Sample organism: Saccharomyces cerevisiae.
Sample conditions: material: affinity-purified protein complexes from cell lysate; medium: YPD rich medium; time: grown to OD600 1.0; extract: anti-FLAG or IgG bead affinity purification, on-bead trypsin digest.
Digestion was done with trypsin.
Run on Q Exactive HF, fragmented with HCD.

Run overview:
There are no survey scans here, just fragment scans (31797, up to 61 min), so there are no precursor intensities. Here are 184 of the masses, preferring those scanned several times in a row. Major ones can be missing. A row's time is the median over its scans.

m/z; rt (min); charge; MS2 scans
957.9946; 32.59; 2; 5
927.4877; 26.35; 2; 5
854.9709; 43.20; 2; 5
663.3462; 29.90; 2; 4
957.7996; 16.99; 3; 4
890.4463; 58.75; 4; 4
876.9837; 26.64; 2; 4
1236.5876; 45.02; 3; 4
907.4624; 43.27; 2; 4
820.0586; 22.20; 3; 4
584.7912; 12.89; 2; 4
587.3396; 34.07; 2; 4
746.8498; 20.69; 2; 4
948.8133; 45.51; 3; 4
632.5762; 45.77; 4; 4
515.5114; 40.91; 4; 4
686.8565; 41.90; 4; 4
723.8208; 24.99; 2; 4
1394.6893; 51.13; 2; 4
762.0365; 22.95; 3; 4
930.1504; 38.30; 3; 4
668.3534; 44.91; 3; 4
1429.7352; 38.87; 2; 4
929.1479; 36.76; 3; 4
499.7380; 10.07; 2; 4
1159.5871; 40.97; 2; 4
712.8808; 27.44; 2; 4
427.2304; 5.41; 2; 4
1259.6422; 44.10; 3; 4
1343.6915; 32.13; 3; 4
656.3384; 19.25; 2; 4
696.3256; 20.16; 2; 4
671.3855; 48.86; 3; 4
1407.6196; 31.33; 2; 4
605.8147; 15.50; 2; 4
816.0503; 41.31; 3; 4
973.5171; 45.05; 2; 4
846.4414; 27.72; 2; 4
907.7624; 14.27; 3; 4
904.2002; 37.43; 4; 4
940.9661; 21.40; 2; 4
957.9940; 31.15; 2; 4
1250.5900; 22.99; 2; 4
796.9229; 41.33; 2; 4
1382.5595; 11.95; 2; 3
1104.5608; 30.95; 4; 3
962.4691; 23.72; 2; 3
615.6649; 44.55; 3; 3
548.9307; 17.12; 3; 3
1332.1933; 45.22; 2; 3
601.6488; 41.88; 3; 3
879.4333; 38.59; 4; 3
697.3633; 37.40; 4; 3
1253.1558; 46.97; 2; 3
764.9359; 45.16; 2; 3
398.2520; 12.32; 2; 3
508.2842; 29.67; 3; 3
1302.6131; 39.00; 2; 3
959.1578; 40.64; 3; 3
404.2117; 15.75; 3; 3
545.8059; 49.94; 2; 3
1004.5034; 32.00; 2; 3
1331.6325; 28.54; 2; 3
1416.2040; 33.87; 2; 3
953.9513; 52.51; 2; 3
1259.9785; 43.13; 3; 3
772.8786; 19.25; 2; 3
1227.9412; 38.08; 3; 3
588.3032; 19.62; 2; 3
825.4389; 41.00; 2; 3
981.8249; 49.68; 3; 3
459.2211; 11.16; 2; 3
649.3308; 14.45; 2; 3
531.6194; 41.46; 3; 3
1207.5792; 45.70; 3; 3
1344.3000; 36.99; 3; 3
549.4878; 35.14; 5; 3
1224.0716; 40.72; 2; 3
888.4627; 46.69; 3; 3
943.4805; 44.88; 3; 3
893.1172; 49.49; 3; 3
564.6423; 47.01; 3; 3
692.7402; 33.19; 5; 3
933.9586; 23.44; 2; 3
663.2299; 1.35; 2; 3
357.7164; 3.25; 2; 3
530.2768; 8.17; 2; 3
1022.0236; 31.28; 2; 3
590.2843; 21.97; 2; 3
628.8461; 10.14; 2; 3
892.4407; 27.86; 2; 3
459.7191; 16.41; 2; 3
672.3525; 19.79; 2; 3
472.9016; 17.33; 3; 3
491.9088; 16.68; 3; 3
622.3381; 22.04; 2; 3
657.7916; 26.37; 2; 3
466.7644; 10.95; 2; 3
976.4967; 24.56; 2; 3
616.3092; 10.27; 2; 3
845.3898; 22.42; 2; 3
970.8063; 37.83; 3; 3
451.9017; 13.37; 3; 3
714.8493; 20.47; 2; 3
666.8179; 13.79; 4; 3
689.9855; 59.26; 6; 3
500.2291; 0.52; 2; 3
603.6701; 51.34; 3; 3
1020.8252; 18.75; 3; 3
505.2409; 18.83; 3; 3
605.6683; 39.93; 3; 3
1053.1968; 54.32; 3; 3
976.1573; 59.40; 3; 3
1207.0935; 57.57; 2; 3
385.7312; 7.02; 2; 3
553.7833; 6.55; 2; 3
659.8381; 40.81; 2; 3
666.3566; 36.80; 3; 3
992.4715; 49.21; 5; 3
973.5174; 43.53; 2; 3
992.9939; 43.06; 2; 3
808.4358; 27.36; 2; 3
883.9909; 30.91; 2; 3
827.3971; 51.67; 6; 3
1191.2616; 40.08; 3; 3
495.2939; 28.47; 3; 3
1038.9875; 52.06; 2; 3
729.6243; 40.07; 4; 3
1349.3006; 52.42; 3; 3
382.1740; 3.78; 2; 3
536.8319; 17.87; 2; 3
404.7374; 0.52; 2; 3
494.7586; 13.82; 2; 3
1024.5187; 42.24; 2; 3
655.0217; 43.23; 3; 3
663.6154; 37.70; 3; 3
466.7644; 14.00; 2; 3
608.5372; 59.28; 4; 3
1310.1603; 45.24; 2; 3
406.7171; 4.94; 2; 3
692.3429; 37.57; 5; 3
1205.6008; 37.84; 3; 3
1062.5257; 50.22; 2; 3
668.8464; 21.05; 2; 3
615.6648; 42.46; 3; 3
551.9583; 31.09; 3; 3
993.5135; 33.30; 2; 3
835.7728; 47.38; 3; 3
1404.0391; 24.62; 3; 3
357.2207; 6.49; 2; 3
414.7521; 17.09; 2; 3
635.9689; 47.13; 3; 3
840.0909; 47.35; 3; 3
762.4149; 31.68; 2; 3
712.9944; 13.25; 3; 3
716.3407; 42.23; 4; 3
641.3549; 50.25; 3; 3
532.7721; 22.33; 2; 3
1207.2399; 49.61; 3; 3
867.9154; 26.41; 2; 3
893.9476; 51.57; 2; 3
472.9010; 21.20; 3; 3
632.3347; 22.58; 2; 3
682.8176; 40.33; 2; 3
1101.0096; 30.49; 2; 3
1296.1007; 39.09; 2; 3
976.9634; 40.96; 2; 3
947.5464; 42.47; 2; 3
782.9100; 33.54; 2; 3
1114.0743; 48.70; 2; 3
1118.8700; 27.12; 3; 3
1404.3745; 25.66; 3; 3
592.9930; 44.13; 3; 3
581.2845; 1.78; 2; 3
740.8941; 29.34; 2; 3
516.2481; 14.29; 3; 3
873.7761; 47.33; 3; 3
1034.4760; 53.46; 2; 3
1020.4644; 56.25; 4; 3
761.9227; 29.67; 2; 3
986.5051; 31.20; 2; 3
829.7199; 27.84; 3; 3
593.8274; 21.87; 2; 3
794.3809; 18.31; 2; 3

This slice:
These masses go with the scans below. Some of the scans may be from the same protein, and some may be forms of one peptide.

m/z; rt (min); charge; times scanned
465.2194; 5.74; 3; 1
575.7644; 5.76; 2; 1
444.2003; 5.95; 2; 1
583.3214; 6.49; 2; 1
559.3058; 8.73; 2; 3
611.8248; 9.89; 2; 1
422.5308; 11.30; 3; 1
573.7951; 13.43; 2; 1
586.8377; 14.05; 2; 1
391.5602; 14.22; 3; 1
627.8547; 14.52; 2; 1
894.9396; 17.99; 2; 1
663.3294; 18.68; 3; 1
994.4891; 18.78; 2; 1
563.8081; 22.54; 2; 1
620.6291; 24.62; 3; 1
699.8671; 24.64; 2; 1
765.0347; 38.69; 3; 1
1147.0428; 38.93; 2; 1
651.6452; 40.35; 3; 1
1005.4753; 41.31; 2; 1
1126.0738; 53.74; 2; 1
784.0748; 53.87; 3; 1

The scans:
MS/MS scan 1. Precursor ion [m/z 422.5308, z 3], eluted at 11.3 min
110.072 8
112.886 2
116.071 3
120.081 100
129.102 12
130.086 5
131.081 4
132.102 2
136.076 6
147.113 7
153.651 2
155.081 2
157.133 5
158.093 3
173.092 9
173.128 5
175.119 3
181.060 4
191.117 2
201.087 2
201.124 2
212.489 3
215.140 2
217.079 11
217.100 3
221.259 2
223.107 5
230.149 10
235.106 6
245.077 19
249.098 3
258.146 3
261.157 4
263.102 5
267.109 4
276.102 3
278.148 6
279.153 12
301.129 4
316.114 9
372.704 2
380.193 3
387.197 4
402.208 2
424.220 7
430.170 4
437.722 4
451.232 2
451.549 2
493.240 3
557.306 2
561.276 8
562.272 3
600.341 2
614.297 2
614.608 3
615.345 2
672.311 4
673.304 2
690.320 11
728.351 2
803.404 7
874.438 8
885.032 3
Assignments:
imm. F 120.081
DE internal 245.077
y1-H2O+ 129.102
y5+ 690.320
EA-CO internal 173.092
DEA internal 316.114
imm. H 110.072
y7+ 874.438
y4+ 561.276
y3+ 424.220
y6+ 803.404
y1+ 147.113
a2+ 235.106
imm. Y 136.076
y1-NH3+ 130.086
b2+ 263.102
y2+ 261.157
HY internal 301.129
EH internal 267.109
y7++ 437.722
EHY internal 430.170
y2++ 131.081
y5-H2O+ 672.311
IEH internal 380.193
EH-H2O internal 249.098
y8-H2O++ 493.240
EA internal 201.087
y5-NH3+ 673.304
AIEH internal 451.232
y6++ 402.208
Call: FDEAIEHYNK
Certainty: confident
Next best: none found
Protein: Heat shock protein STI1 (STI1, P15705)

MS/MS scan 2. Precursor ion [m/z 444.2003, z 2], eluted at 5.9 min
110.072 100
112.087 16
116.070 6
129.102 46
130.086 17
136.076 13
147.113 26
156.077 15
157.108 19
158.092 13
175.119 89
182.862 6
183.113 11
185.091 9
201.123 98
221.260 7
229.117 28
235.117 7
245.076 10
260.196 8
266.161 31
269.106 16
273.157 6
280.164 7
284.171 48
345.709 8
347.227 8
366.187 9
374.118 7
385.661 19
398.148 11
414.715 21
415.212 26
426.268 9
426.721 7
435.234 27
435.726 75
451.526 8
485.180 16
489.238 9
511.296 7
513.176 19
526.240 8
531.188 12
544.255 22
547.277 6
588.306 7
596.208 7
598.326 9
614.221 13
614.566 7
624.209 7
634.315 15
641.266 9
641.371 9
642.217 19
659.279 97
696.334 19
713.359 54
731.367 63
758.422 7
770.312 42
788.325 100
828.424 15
Assignments:
y6+ 788.325
imm. H 110.072
a2+ 201.123
y5+ 659.279
y2+ 284.171
y1-H2O+ 129.102
y6-H2O+ 770.312
y2-H2O+ 266.161
b2+ 229.117
y3+ 415.212
y1+ 147.113
y4+ 544.255
DEMH internal 513.176
y6-H2O++ 385.661
y1-NH3+ 130.086
MH internal 269.106
EMH internal 398.148
ED internal 245.076
y5-H2O+ 641.266
y4-H2O+ 526.240
EDE internal 374.118
Call: VEDEMHK
Certainty: confident
Next best: none found
Protein: Tubulin beta chain (TUB2, P02557)

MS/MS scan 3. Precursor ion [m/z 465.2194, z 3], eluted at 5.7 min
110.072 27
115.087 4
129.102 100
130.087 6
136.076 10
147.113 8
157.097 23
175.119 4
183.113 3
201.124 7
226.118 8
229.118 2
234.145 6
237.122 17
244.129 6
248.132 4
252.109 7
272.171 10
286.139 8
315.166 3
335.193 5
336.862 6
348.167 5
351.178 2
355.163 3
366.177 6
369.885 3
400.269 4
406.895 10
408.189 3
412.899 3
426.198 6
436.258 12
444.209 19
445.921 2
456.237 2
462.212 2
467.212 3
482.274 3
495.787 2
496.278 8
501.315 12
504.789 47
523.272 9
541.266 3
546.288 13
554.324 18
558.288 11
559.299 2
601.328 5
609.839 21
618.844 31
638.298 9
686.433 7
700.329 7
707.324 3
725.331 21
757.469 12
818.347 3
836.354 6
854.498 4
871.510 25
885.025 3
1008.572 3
Assignments:
y1-H2O+ 129.102
y7+ 725.331
b4+ 444.209
y5+ 523.272
y6+ 638.298
b2-H2O+ 226.118
y1+ 147.113
b2+ 244.129
b4-H2O+ 426.198
y1-NH3+ 130.087
y2+ 234.145
y3+ 335.193
y9-NH3++ 467.212
y7-H2O+ 707.324
b5+ 541.266
b3+ 315.166
Call: KDAEPQSDSTTSK
Certainty: confident
Next best: none found
Protein: Heat shock protein STI1 (STI1, P15705)

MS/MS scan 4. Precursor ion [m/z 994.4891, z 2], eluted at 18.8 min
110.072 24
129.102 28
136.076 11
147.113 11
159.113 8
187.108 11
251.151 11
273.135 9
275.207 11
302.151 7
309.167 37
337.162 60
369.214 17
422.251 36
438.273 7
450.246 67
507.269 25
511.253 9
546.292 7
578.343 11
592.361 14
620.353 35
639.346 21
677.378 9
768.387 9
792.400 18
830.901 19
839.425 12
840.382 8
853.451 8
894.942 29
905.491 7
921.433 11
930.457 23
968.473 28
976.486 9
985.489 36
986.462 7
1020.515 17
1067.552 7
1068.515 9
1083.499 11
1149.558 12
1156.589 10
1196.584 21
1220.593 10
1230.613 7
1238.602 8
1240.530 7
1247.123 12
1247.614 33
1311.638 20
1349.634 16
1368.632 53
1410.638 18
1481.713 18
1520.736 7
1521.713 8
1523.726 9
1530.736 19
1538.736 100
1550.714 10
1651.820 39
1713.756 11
Assignments:
y14+ 1538.736
b5+ 450.246
b4+ 337.162
y12+ 1368.632
y15+ 1651.820
a4+ 309.167
a5+ 422.251
precursor-H2O++ 985.489
b7+ 620.353
y16++ 894.942
y1-H2O+ 129.102
y8+ 968.473
b6+ 507.269
imm. H 110.072
y17++ 930.457
y5+ 639.346
y10+ 1196.584
b9+ 792.400
y13+ 1481.713
b11+ 1020.515
b14+ 1349.634
a7+ 592.361
b12+ 1149.558
y7+ 839.425
HL internal 251.151
b17+ 1713.756
y9+ 1083.499
b18++ 921.433
y2+ 275.207
imm. Y 136.076
y1+ 147.113
b16+ 1550.714
b13+ 1220.593
b8+ 677.378
y6+ 768.387
y14-NH3+ 1521.713
y14-H2O+ 1520.736
b10+ 905.491
y3+ 438.273
Call: GAAHLGLGDLDEAESNYKK
Certainty: confident
Next best: none found
Protein: Heat shock protein STI1 (STI1, P15705)

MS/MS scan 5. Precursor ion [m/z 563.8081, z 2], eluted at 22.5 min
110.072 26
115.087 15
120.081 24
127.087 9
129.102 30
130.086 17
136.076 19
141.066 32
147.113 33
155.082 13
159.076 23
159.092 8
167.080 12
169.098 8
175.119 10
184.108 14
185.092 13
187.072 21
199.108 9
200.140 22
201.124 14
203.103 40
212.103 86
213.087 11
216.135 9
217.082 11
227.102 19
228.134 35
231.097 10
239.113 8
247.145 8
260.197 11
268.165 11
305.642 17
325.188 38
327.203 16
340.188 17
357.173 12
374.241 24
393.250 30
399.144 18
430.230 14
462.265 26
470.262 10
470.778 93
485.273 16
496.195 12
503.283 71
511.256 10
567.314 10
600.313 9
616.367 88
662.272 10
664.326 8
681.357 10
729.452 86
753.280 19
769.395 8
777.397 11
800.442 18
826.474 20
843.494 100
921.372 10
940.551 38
Assignments:
y7+ 843.494
y8++ 470.778
y5+ 616.367
y6+ 729.452
PN internal 212.103
y4+ 503.283
y8+ 940.551
PNL internal 325.188
NL internal 228.134
y1+ 147.113
y1-H2O+ 129.102
y8-NH3++ 462.265
y3+ 374.241
a2+ 159.076
NL-CO internal 200.140
b2+ 187.072
y7-NH3+ 826.474
y1-NH3+ 130.086
y4-H2O+ 485.273
PN-CO internal 184.108
DP-CO internal 185.092
y2+ 260.197
DP internal 213.087
b5+ 511.256
PNLIE internal 567.314
PNLIEN internal 681.357
NLIE internal 470.262
Call: ADPNLIENLK
Certainty: confident
Next best: none found
Protein: Heat shock protein STI1 (STI1, P15705)

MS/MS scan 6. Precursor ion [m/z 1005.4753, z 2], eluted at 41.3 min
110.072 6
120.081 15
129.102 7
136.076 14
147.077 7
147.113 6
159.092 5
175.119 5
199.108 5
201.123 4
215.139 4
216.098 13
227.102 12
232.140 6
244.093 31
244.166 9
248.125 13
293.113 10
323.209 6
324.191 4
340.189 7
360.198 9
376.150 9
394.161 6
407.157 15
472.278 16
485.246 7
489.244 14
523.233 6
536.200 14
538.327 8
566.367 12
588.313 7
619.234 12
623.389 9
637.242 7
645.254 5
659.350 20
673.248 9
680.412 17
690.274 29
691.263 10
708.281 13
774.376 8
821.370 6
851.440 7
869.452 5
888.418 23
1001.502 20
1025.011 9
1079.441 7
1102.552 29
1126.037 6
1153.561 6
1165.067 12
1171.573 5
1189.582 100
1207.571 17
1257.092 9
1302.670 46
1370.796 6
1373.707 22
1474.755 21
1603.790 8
Assignments:
y11+ 1189.582
y12+ 1302.670
b2+ 244.093
b6-H2O+ 690.274
y10+ 1102.552
y8+ 888.418
y13+ 1373.707
y14+ 1474.755
y9+ 1001.502
y6+ 659.350
b3+ 407.157
y4+ 489.244
b4+ 536.200
imm. Y 136.076
b6+ 708.281
a2+ 216.098
b5-H2O+ 619.234
EY internal 293.113
y3+ 360.198
YET-H2O internal 376.150
y15+ 1603.790
y7+ 774.376
y5+ 588.313
b5+ 637.242
YET internal 394.161
b7+ 821.370
y2+ 232.140
y1+ 175.119
y11-H2O+ 1171.573
TL internal 215.139
IS internal 201.123
Call: [+57.0215]-GEYETAISTLNDAVEQGR
Certainty: tentative
Next best: GE[+57.0215]YETAISTLNDAVEQGR, doubtful
Protein: Heat shock protein STI1 (STI1, P15705), if the peptide is right

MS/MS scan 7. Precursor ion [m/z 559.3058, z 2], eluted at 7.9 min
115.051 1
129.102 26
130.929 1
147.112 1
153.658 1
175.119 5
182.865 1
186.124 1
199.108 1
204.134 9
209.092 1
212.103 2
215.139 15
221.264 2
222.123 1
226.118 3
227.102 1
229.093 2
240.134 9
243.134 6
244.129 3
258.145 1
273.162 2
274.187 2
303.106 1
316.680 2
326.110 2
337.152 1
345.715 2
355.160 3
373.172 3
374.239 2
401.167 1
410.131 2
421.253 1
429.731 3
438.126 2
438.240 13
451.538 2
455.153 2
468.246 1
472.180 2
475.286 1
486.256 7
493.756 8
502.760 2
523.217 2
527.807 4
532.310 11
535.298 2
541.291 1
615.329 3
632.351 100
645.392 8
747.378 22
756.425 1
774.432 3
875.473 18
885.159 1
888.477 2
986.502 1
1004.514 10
Assignments:
y5+ 632.351
y6+ 747.378
y7+ 875.473
a2+ 215.139
y7++ 438.240
y8+ 1004.514
EK-H2O internal 240.134
y8-H2O++ 493.756
b4+ 486.256
b2+ 243.134
y1+ 175.119
KD internal 244.129
EKD internal 373.172
EKD-H2O internal 355.160
y5-NH3+ 615.329
y7-NH3++ 429.731
y5++ 316.680
y8++ 502.760
PN internal 212.103
y4+ 535.298
y2+ 274.187
EK internal 258.145
b4-H2O+ 468.246
y3+ 421.253
y8-H2O+ 986.502
Call: IEKDPNFVR
Certainty: confident
Next best: none found
Protein: Heat shock protein STI1 (STI1, P15705)

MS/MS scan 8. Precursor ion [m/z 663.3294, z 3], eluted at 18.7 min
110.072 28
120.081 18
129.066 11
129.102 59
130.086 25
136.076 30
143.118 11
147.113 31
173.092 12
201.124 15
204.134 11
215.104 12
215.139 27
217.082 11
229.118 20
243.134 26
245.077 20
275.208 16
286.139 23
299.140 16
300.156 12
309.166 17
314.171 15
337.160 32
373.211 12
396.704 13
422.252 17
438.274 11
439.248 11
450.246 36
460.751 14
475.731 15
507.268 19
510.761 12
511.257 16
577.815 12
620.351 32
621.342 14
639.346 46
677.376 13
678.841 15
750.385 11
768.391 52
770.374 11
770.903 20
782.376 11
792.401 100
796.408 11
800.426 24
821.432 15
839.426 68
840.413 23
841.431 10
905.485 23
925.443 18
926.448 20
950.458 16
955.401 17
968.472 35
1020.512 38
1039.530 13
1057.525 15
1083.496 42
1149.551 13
Same neutral mass as scan 4, in a different charge state and at about the same time. Shared peaks include that scan's y1+, y2+, y3+, y5+, y6+, y7+, y8+ and y9+.
Assignments:
b9+ 792.401
y7+ 839.426
y1-H2O+ 129.102
y6+ 768.391
y5+ 639.346
y9+ 1083.496
b11+ 1020.512
b5+ 450.246
y8+ 968.472
b4+ 337.160
b7+ 620.351
y1+ 147.113
imm. Y 136.076
imm. H 110.072
y1-NH3+ 130.086
b10+ 905.485
LGD internal 286.139
DL internal 229.118
DE internal 245.077
b6+ 507.268
a5+ 422.252
a4+ 309.166
y2+ 275.208
y8-H2O+ 950.458
DL-CO internal 201.124
y8-H2O++ 475.731
y5-H2O+ 621.342
b9++ 396.704
b12+ 1149.551
b8+ 677.376
b11++ 510.761
ES internal 217.082
y6-H2O+ 750.385
b2+ 129.066
y3+ 438.274
Call: GAAHLGLGDLDEAESNYKK
Certainty: confident
Next best: none found
Protein: Heat shock protein STI1 (STI1, P15705)

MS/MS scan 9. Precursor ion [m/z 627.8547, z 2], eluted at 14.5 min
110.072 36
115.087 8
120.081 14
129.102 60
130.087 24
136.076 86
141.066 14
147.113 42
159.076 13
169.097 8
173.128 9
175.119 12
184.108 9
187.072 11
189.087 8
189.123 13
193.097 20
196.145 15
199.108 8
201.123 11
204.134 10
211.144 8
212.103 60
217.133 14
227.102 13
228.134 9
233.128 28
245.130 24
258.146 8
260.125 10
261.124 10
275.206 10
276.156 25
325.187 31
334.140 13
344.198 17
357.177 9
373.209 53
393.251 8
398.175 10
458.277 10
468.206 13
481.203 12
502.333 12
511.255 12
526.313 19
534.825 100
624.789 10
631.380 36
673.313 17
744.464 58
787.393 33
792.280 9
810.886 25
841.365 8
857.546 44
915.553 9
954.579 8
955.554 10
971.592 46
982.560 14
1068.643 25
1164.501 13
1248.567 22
Against scan 5, the neutral mass is about 128.09 Da heavier. The peaks in common include scan 5's b2+, b5+ and y1+. Moved by the same mass: scan 5's y3+ to 502.333 (y4+ here), y4+ to 631.380 (y5+ here), y5+ to 744.464 (y6+ here), y6+ to 857.546 (y7+ here), y7+ to 971.592 (y8+ here).
Assignments:
y9++ 534.825
y1-H2O+ 129.102
y6+ 744.464
y8+ 971.592
y7+ 857.546
y1+ 147.113
y5+ 631.380
PNL internal 325.187
y9+ 1068.643
y1-NH3+ 130.087
y9-NH3++ 526.313
a2+ 159.076
y4+ 502.333
b5+ 511.255
b2+ 187.072
y2+ 275.206
IEN internal 357.177
Call: ADPNLIENLKK
Certainty: confident
Next best: none found
Protein: Heat shock protein STI1 (STI1, P15705)

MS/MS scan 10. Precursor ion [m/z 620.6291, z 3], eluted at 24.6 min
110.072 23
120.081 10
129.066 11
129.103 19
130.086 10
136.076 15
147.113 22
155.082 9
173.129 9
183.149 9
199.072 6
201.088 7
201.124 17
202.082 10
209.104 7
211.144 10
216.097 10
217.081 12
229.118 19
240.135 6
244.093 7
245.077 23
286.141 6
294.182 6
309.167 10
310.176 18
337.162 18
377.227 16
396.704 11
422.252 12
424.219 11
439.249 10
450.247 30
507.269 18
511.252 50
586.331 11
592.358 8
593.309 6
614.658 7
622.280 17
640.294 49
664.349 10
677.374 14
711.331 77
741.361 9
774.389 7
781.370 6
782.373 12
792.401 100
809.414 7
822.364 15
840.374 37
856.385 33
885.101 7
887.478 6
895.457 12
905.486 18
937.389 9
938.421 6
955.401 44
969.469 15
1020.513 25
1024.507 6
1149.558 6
Against scan 4, the neutral mass is about 128.10 Da lighter. Recurring here: scan 4's b5+, b6+, b8+, b9+, b10+, b11+, b12+ and y1+. Shifted by that mass: scan 4's y3+ to 310.176 (y2+ here), y5+ to 511.252 (y4+ here), y6+ to 640.294 (y5+ here), y7+ to 711.331 (y6+ here), y8+ to 840.374 (y7+ here).
Assignments:
b9+ 792.401
y6+ 711.331
y4+ 511.252
y5+ 640.294
y8+ 955.401
y7+ 840.374
b5+ 450.247
b11+ 1020.513
imm. H 110.072
DE internal 245.077
y1+ 147.113
DL internal 229.118
y1-H2O+ 129.103
b4+ 337.162
b6+ 507.269
b10+ 905.486
y2+ 310.176
DL-CO internal 201.124
y5-H2O+ 622.280
imm. Y 136.076
y7-H2O+ 822.364
b8+ 677.374
a5+ 422.252
ES internal 217.081
b2+ 129.066
y3+ 424.219
b9++ 396.704
SN internal 202.082
y1-NH3+ 130.086
a4+ 309.167
y8-H2O+ 937.389
AH internal 209.104
b9-H2O+ 774.389
EA internal 201.088
b12+ 1149.558
LGD internal 286.141
b10-H2O+ 887.478
ES-H2O internal 199.072
Call: GAAHLGLGDLDEAESNYK
Certainty: confident
Next best: none found
Protein: Heat shock protein STI1 (STI1, P15705)

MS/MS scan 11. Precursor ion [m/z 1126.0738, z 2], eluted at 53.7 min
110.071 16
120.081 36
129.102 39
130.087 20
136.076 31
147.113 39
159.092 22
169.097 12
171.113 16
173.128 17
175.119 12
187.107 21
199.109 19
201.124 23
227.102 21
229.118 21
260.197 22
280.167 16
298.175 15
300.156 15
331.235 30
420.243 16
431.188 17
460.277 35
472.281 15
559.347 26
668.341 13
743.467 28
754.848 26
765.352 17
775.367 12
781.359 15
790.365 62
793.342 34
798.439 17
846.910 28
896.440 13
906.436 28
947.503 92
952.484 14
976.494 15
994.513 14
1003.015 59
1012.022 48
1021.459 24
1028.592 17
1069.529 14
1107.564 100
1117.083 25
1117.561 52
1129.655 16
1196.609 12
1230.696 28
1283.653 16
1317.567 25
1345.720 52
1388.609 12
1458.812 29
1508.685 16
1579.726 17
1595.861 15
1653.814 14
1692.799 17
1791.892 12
Assignments:
y18++ 947.503
b15++ 790.365
y19-H2O++ 1003.015
y13+ 1345.720
precursor-NH3++ 1117.561
y19++ 1012.022
y1-H2O+ 129.102
y1+ 147.113
y4+ 460.277
b7+ 793.342
y3+ 331.235
y14+ 1458.812
y7+ 743.467
y12+ 1230.696
b16++ 846.910
b8+ 906.436
b14++ 754.848
y5+ 559.347
precursor-H2O++ 1117.083
b9+ 1021.459
a2+ 201.124
y2+ 260.197
EP internal 227.102
b2+ 229.118
y1-NH3+ 130.087
EP-CO internal 199.109
b15+ 1579.726
b16+ 1692.799
y15++ 798.439
y10+ 1028.592
a7+ 765.352
GL internal 171.113
y11+ 1129.655
imm. H 110.071
b14+ 1508.685
b15-H2O++ 781.359
y15+ 1595.861
LDA internal 300.156
y20++ 1069.529
b17++ 896.440
b17+ 1791.892
Call: LDEPSNHLDTTGLDALVEALK
Certainty: confident
Next best: none found
Protein: Protein GCN20 (GCN20, P43535)

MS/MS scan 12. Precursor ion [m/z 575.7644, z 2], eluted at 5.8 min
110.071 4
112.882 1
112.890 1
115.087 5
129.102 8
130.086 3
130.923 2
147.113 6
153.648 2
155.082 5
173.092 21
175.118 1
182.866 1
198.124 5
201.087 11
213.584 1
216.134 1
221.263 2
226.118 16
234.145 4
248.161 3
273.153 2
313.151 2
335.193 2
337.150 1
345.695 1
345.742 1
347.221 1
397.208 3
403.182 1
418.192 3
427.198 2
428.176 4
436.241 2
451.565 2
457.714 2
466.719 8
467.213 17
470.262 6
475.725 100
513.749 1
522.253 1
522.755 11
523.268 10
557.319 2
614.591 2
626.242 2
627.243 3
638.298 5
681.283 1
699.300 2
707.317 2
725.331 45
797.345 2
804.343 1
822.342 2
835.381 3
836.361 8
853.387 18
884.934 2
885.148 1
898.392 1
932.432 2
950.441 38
Relative to scan 3, the neutral mass is about 243.12 Da lighter. The peaks in common include that scan's y1+, y2+, y3+, y5+, y6+ and y7+. Moved by the same mass: that scan's b4+ to 201.087 (b2+ here).
Assignments:
y9++ 475.725
y7+ 725.331
y9+ 950.441
a2+ 173.092
y8+ 853.387
y9-NH3++ 467.213
PQ internal 226.118
b2+ 201.087
y5+ 523.268
y8-NH3+ 836.361
y1-H2O+ 129.102
y9-H2O++ 466.719
y1+ 147.113
PQ-CO internal 198.124
y6+ 638.298
PQSD internal 428.176
y2+ 234.145
y8-H2O+ 835.381
y8-H2O++ 418.192
y1-NH3+ 130.086
PQS internal 313.151
y3+ 335.193
y9-H2O+ 932.432
y4+ 436.241
y8++ 427.198
y7-H2O+ 707.317
y2-H2O+ 216.134
Call: AEPQSDSTTSK
Certainty: confident
Next best: none found
Protein: Heat shock protein STI1 (STI1, P15705)

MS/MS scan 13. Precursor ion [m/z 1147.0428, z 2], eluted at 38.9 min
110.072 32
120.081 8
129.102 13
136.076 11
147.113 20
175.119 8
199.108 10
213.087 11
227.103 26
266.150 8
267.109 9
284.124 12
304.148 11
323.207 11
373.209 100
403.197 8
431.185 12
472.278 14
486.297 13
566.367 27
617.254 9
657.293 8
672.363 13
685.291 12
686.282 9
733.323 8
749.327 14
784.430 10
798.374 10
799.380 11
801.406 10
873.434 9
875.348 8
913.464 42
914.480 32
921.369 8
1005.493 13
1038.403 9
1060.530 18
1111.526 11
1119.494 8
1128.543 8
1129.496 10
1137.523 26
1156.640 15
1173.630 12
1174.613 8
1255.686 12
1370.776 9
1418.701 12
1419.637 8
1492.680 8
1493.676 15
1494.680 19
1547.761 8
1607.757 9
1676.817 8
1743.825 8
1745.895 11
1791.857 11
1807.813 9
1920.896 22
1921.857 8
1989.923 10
Assignments:
y3+ 373.209
y8+ 914.480
PE internal 227.103
b17+ 1920.896
y1+ 147.113
y10+ 1156.640
y1-H2O+ 129.102
y17++ 1005.493
y4+ 486.297
y6+ 672.363
b4+ 431.185
b3+ 284.124
y11+ 1255.686
PD internal 213.087
imm. Y 136.076
y19++ 1111.526
y15+ 1791.857
y7+ 801.406
PE-CO internal 199.108
b6+ 617.254
b16+ 1807.813
b9+ 1038.403
b8+ 875.348
b13+ 1492.680
imm. F 120.081
y14+ 1676.817
a4+ 403.197
Call: APDFADEEYVNKLEGEIPEK
Certainty: confident
Next best: none found
Protein: Glycerol-1-phosphate phosphohydrolase 1 (GPP1, P41277)

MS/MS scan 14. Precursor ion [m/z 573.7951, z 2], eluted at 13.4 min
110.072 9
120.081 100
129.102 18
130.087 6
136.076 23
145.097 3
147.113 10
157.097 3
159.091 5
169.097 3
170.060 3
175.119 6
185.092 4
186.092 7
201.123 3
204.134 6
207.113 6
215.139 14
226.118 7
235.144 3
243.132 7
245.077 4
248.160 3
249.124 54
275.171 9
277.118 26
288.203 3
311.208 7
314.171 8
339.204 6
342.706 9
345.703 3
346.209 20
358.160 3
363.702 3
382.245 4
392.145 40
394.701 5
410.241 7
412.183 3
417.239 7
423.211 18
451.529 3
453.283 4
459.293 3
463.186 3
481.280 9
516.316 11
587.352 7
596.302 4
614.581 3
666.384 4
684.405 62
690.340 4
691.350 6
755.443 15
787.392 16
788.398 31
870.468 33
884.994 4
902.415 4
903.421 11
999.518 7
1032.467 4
Assignments:
imm. F 120.081
y8+ 684.405
a2+ 249.124
b3+ 392.145
y10+ 870.468
b2+ 277.118
y4+ 346.209
y1-H2O+ 129.102
y9+ 755.443
y6+ 516.316
y1+ 147.113
y3+ 275.171
y8++ 342.706
PAGIAA internal 481.280
PAGIA internal 410.241
y7+ 587.352
y11+ 999.518
PAG internal 226.118
PAGI internal 339.204
y2+ 204.134
y1-NH3+ 130.087
ED internal 245.077
AP internal 169.097
b4+ 463.186
y5+ 459.293
Call: FEDAPAGIAAGK
Certainty: confident
Next best: none found
Protein: Glycerol-1-phosphate phosphohydrolase 1 (GPP1, P41277) (or a close relative)

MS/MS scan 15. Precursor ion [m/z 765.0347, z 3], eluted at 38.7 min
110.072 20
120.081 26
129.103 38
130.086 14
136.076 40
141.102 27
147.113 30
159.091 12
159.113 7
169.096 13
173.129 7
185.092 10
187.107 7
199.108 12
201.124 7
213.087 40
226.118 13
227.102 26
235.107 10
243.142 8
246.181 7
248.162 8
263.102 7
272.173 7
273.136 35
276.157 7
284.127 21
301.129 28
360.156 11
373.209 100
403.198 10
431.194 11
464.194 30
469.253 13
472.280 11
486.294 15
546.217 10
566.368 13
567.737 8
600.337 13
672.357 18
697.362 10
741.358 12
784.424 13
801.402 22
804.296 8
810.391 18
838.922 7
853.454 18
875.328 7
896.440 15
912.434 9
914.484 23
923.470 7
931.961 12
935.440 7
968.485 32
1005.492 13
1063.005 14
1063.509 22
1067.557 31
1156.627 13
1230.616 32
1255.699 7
The same neutral mass as scan 13, at another charge and at about the same time. The peaks in common include scan 13's y3+, y4+, y6+, y7+, y8+, y10+, y11+ and y17++.
Assignments:
y3+ 373.209
PD internal 213.087
imm. Y 136.076
y1-H2O+ 129.103
y1+ 147.113
a2+ 141.102
imm. F 120.081
PE internal 227.102
y8+ 914.484
y7+ 801.402
y18++ isotope 1063.509
b3+ 284.127
y6+ 672.357
y15++ 896.440
y4+ 486.294
y18++ 1063.005
y1-NH3+ 130.086
b2+ 169.096
y17++ 1005.492
y10+ 1156.627
y16++ 931.961
PE-CO internal 199.108
y19+++ 741.358
PDF internal 360.156
b4+ 431.194
DF-CO internal 235.107
a4+ 403.198
PDFAD internal 546.217
PD-CO internal 185.092
DF internal 263.102
y2+ 276.157
y11+ 1255.699
y14++ 838.922
y3++ 187.107
Call: APDFADEEYVNKLEGEIPEK
Certainty: confident
Next best: none found
Protein: Glycerol-1-phosphate phosphohydrolase 1 (GPP1, P41277)

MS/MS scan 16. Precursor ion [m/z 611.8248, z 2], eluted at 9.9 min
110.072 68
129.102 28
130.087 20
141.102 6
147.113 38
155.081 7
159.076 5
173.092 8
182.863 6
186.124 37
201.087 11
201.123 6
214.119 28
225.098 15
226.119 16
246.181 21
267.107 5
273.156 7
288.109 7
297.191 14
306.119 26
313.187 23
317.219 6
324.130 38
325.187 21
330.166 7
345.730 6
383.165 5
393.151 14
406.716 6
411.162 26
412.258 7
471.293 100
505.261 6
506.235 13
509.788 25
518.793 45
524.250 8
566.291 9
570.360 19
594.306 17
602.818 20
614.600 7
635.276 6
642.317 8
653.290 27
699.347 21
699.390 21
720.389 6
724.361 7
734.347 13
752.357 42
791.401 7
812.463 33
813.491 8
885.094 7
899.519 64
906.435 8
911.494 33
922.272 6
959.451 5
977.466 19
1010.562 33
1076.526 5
Assignments:
y5+ 471.293
imm. H 110.072
y9+ 899.519
y10++ 518.793
b7+ 752.357
b3+ 324.130
y1+ 147.113
y1-H2O+ 129.102
b6+ 653.290
b4+ 411.162
b3-H2O+ 306.119
y10-H2O++ 509.788
VPGA internal 325.187
y2+ 246.181
precursor-H2O++ 602.818
y1-NH3+ 130.087
b10+ 977.466
y6+ 570.360
PGA internal 226.119
HS internal 225.098
b4-H2O+ 393.151
b7-H2O+ 734.347
b5-H2O+ 506.235
b9+ 906.435
b5+ 524.250
a7+ 724.361
SIE internal 330.166
PG internal 155.081
y3+ 317.219
b6-H2O+ 635.276
SI internal 201.123
b10-H2O+ 959.451
a2+ 159.076
EH internal 267.107
a4+ 383.165
Call: GEHSIEVPGAVK
Certainty: confident
Next best: none found
Protein: Glycerol-1-phosphate phosphohydrolase 1 (GPP1, P41277)

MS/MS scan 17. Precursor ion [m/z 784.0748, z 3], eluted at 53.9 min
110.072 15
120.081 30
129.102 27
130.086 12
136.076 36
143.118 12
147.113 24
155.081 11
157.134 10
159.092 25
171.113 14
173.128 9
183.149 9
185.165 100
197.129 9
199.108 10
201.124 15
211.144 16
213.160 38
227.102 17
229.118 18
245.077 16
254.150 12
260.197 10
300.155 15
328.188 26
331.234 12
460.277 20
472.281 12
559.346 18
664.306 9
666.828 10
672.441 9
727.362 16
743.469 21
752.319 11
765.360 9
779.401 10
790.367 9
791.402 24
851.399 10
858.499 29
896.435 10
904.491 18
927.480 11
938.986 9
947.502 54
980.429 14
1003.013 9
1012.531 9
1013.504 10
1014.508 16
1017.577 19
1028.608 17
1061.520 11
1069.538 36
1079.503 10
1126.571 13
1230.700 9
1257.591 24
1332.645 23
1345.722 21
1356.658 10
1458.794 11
Relative to scan 11, this peptide measures about 99.07 Da heavier. The peaks in common include that scan's y5+, y7+, y10+, y12+, y13+, y14+, y18++ and y20++. Shifted by that mass, divided by the ion's charge: that scan's b2+ to 328.188 (b3+ here), b16++ to 896.435 (b17++ here).
Assignments:
a2+ 185.165
y18++ 947.502
b2+ 213.160
y20++ 1069.538
y8+ 858.499
y1-H2O+ 129.102
b3+ 328.188
y1+ 147.113
y13+ 1345.722
y7+ 743.469
y4+ 460.277
y5+ 559.346
LD internal 229.118
y10+ 1028.608
EP internal 227.102
DE internal 245.077
imm. H 110.072
LDA internal 300.155
LD-CO internal 201.124
GL internal 171.113
y3+ 331.234
y1-NH3+ 130.086
GL-CO internal 143.118
y14+ 1458.794
y2+ 260.197
b17++ 896.435
EP-CO internal 199.108
y19-H2O++ 1003.013
PSNHLD internal 664.306
y6+ 672.441
y12+ 1230.700
y18-NH3++ 938.986
Call: VLDEPSNHLDTTGLDALVEALK
Certainty: confident
Next best: none found
Protein: Protein GCN20 (GCN20, P43535)

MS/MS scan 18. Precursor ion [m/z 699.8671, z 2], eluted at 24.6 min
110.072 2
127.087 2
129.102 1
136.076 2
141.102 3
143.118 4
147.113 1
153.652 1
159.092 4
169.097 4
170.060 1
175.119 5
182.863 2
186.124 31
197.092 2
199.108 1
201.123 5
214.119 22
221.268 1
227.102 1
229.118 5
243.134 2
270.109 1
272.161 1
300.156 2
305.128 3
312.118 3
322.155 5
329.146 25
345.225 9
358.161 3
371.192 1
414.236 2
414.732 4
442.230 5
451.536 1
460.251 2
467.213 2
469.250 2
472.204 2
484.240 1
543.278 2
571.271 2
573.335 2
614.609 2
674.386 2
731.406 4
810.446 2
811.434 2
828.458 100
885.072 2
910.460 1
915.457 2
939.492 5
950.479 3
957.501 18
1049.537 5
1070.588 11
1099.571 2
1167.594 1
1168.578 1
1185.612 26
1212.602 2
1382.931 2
Assignments:
y8+ 828.458
a2+ 186.124
y11+ 1185.612
b3+ 329.146
b2+ 214.119
y9+ 957.501
y10+ 1070.588
y3+ 345.225
DL internal 229.118
y1+ 175.119
b4+ 442.230
DL-CO internal 201.123
y7+ 731.406
y8++ 414.732
DLE internal 358.161
b3-NH3+ 312.118
y8-NH3+ 811.434
y6+ 674.386
y4+ 460.251
b5+ 571.271
y5+ 573.335
a4+ 414.236
a5+ 543.278
y8-H2O+ 810.446
LE internal 243.134
b2-NH3+ 197.092
IDA internal 300.156
y11-H2O+ 1167.594
y11-NH3+ 1168.578
EP internal 227.102
EP-CO internal 199.108
GTI internal 272.161
PGTID internal 484.240
Call: NVDLEPGTIDAVR
Certainty: confident
Next best: none found
Protein: Tubulin beta chain (TUB2, P02557)

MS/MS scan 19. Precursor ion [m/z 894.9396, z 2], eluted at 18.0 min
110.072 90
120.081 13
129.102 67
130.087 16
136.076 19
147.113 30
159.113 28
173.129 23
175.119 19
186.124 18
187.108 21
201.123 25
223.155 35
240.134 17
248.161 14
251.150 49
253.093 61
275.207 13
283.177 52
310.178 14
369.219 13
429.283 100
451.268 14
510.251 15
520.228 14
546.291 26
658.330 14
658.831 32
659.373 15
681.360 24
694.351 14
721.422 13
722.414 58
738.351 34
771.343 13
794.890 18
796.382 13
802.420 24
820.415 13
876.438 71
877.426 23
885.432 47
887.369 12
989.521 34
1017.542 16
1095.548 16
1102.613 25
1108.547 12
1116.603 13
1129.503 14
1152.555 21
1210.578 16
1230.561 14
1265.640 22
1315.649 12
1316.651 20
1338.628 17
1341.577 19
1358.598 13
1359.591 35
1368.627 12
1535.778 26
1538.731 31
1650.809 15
Against scan 4, this peptide measures about 199.10 Da lighter. Shared peaks include scan 4's y1+, y2+, y12+ and y14+. Shifted by that mass: that scan's b5+ to 251.150 (b2+ here).
Assignments:
imm. H 110.072
y1-H2O+ 129.102
b2+ 251.150
a2+ 223.155
y14+ 1538.731
y1+ 147.113
imm. Y 136.076
y1-NH3+ 130.087
y2+ 275.207
y12+ 1368.627
Call: HLGLGDLDEAESNYKK
Certainty: tentative
Next best: none found
Protein: Heat shock protein STI1 (STI1, P15705), if the peptide is right

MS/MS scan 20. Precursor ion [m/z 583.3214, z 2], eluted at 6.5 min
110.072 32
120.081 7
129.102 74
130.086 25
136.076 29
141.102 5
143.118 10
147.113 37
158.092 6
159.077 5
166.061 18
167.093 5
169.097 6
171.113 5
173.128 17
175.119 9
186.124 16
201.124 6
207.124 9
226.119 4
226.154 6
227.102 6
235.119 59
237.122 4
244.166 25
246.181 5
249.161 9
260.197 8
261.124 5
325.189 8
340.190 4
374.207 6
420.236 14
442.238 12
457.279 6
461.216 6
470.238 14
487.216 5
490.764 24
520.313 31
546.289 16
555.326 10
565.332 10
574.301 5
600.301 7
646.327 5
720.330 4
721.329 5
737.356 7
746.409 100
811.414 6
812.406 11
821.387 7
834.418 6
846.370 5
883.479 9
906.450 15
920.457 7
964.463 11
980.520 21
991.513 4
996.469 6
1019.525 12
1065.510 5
Assignments:
y6+ 746.409
y1-H2O+ 129.102
PH internal 235.119
y1+ 147.113
imm. H 110.072
y4+ 520.313
imm. Y 136.076
y1-NH3+ 130.086
y8++ 490.764
y8+ 980.520
b2+ 186.124
b8+ 906.450
b4+ 420.236
b9+ 1019.525
y7++ 442.238
PH-CO internal 207.124
y2+ 260.197
PEPYL internal 600.301
b2-NH3+ 169.097
PHPE internal 461.216
PYL internal 374.207
KP internal 226.154
PE internal 227.102
PHPEPY internal 721.329
PEPY internal 487.216
b6+ 646.327
PY internal 261.124
Call: GKPHPEPYLK
Certainty: confident
Next best: none found
Protein: Glycerol-1-phosphate phosphohydrolase 1 (GPP1, P41277) (or a close relative)

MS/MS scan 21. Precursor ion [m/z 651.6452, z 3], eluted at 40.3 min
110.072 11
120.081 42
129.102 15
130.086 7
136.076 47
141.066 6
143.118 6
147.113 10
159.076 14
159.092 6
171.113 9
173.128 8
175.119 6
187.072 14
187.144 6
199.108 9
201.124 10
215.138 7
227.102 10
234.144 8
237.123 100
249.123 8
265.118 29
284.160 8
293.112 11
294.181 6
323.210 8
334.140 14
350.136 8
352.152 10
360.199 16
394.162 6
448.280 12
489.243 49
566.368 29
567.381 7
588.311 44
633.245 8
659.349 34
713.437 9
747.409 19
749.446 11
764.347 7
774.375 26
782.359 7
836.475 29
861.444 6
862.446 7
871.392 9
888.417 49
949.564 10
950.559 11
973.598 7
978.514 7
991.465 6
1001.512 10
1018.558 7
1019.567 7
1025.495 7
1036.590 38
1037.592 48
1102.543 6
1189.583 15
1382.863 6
Assignments:
y8+ 888.417
y4+ 489.243
imm. Y 136.076
y5+ 588.311
y6+ 659.349
y7+ 774.375
y3+ 360.199
y11+ 1189.583
b2+ 187.072
a2+ 159.076
y9+ 1001.512
y8-NH3+ 871.392
b3+ 350.136
b7+ 764.347
y1+ 175.119
y10+ 1102.543
YET internal 394.162
Call: GEYETAISTLNDAVEQGR
Certainty: confident
Next best: none found
Protein: Heat shock protein STI1 (STI1, P15705)

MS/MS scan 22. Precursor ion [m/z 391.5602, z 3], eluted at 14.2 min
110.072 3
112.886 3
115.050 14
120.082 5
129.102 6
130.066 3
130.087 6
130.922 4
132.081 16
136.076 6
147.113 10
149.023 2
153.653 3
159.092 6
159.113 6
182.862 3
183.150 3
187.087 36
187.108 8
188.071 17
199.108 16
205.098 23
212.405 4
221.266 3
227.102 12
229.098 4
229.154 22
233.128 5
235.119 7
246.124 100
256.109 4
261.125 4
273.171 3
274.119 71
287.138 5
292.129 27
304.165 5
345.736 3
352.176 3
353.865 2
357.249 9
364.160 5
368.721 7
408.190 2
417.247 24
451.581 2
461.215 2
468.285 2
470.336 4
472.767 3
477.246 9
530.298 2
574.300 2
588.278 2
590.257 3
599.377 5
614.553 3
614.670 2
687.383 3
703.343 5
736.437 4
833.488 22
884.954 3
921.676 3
Assignments:
y7++ 417.247
y7+ 833.488
y1+ 147.113
y3+ 357.249
y6++ 368.721
y1-H2O+ 129.102
y1-NH3+ 130.087
y5+ 599.377
b6+ 703.343
y6+ 736.437
y4+ 470.336
a2+ 183.150
y8-H2O++ 472.767
b6++ 352.176
imm. H 110.072
y9++ 530.298
b5+ 574.300
y9+++ 353.865
Call: IPEPHELPLK
Certainty: confident
Next best: none found
Protein: Eukaryotic translation initiation factor 4E (CDC33, P07260)

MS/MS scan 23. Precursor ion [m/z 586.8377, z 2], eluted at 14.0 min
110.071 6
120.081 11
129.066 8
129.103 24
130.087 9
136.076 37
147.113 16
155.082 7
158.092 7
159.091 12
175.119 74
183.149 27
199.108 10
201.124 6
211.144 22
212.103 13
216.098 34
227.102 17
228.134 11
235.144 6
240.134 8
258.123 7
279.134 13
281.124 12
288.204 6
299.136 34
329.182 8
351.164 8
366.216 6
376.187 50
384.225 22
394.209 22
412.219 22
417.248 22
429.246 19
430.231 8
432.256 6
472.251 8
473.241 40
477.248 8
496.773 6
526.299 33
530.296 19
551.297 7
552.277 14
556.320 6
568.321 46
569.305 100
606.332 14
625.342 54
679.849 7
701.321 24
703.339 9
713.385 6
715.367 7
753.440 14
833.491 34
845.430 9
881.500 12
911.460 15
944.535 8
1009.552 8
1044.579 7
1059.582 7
Same neutral mass as scan 22, at another charge and at about the same time. The peaks in common include scan 22's b6+, y1+, y7+, y7++ and y9++.
Assignments:
y7+ 833.491
a2+ 183.149
y1-H2O+ 129.103
b2+ 211.144
y7++ 417.248
y9++ 530.296
y1+ 147.113
b6+ 703.339
y1-NH3+ 130.087
y9+ 1059.582
imm. H 110.071
Call: IPEPHELPLK
Certainty: leaning
Next best: none found
Protein: Eukaryotic translation initiation factor 4E (CDC33, P07260), if the peptide is right

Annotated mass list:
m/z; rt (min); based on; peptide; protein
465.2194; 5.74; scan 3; KDAEPQSDSTTSK; STI1
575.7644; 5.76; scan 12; AEPQSDSTTSK; STI1
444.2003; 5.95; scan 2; VEDEMHK; TUB2
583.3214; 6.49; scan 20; GKPHPEPYLK; GPP1 (or a close relative)
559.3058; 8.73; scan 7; IEKDPNFVR; STI1
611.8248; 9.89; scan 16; GEHSIEVPGAVK; GPP1
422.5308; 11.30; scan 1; FDEAIEHYNK; STI1
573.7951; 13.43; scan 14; FEDAPAGIAAGK; GPP1 (or a close relative)
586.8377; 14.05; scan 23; IPEPHELPLK (uncertain); CDC33, if the peptide is right
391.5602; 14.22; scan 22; IPEPHELPLK; CDC33
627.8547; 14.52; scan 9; ADPNLIENLKK; STI1
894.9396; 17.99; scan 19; HLGLGDLDEAESNYKK (uncertain); STI1, if the peptide is right
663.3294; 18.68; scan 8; GAAHLGLGDLDEAESNYKK; STI1
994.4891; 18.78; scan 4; GAAHLGLGDLDEAESNYKK; STI1
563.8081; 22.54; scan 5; ADPNLIENLK; STI1
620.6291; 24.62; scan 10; GAAHLGLGDLDEAESNYK; STI1
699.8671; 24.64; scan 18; NVDLEPGTIDAVR; TUB2
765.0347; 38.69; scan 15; APDFADEEYVNKLEGEIPEK; GPP1
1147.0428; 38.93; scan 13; APDFADEEYVNKLEGEIPEK; GPP1
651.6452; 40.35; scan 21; GEYETAISTLNDAVEQGR; STI1
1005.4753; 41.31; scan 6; [+57.0215]-GEYETAISTLNDAVEQGR (uncertain); STI1, if the peptide is right
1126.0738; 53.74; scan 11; LDEPSNHLDTTGLDALVEALK; GCN20
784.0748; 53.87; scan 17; VLDEPSNHLDTTGLDALVEALK; GCN20

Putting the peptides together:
- Scans 1, 3, 4, 5, 7, 8, 9, 10, 12 and 21: 9 peptides of Heat shock protein STI1 (STI1, P15705). These scans cover residues 81-99, 137-147, 221-233, 278-287, 309-326 and 457-465 of its 589 residues. Scans 6 and 19 may belong here too.
- Scans 2 and 18: 2 peptides of Tubulin beta chain (TUB2, P02557). These scans cover residues 65-77 and 326-332 of its 457 residues.
- Scans 11 and 17: 2 peptides of Protein GCN20 (GCN20, P43535). These scans cover residues 673-694 of its 752 residues.
- Scans 13, 14, 15, 16 and 20: 4 peptides of Glycerol-1-phosphate phosphohydrolase 1 (GPP1, P41277). These scans cover residues 66-85, 87-98, 146-155 and 177-188 of its 250 residues. 2 of the peptides could also come from a close relative.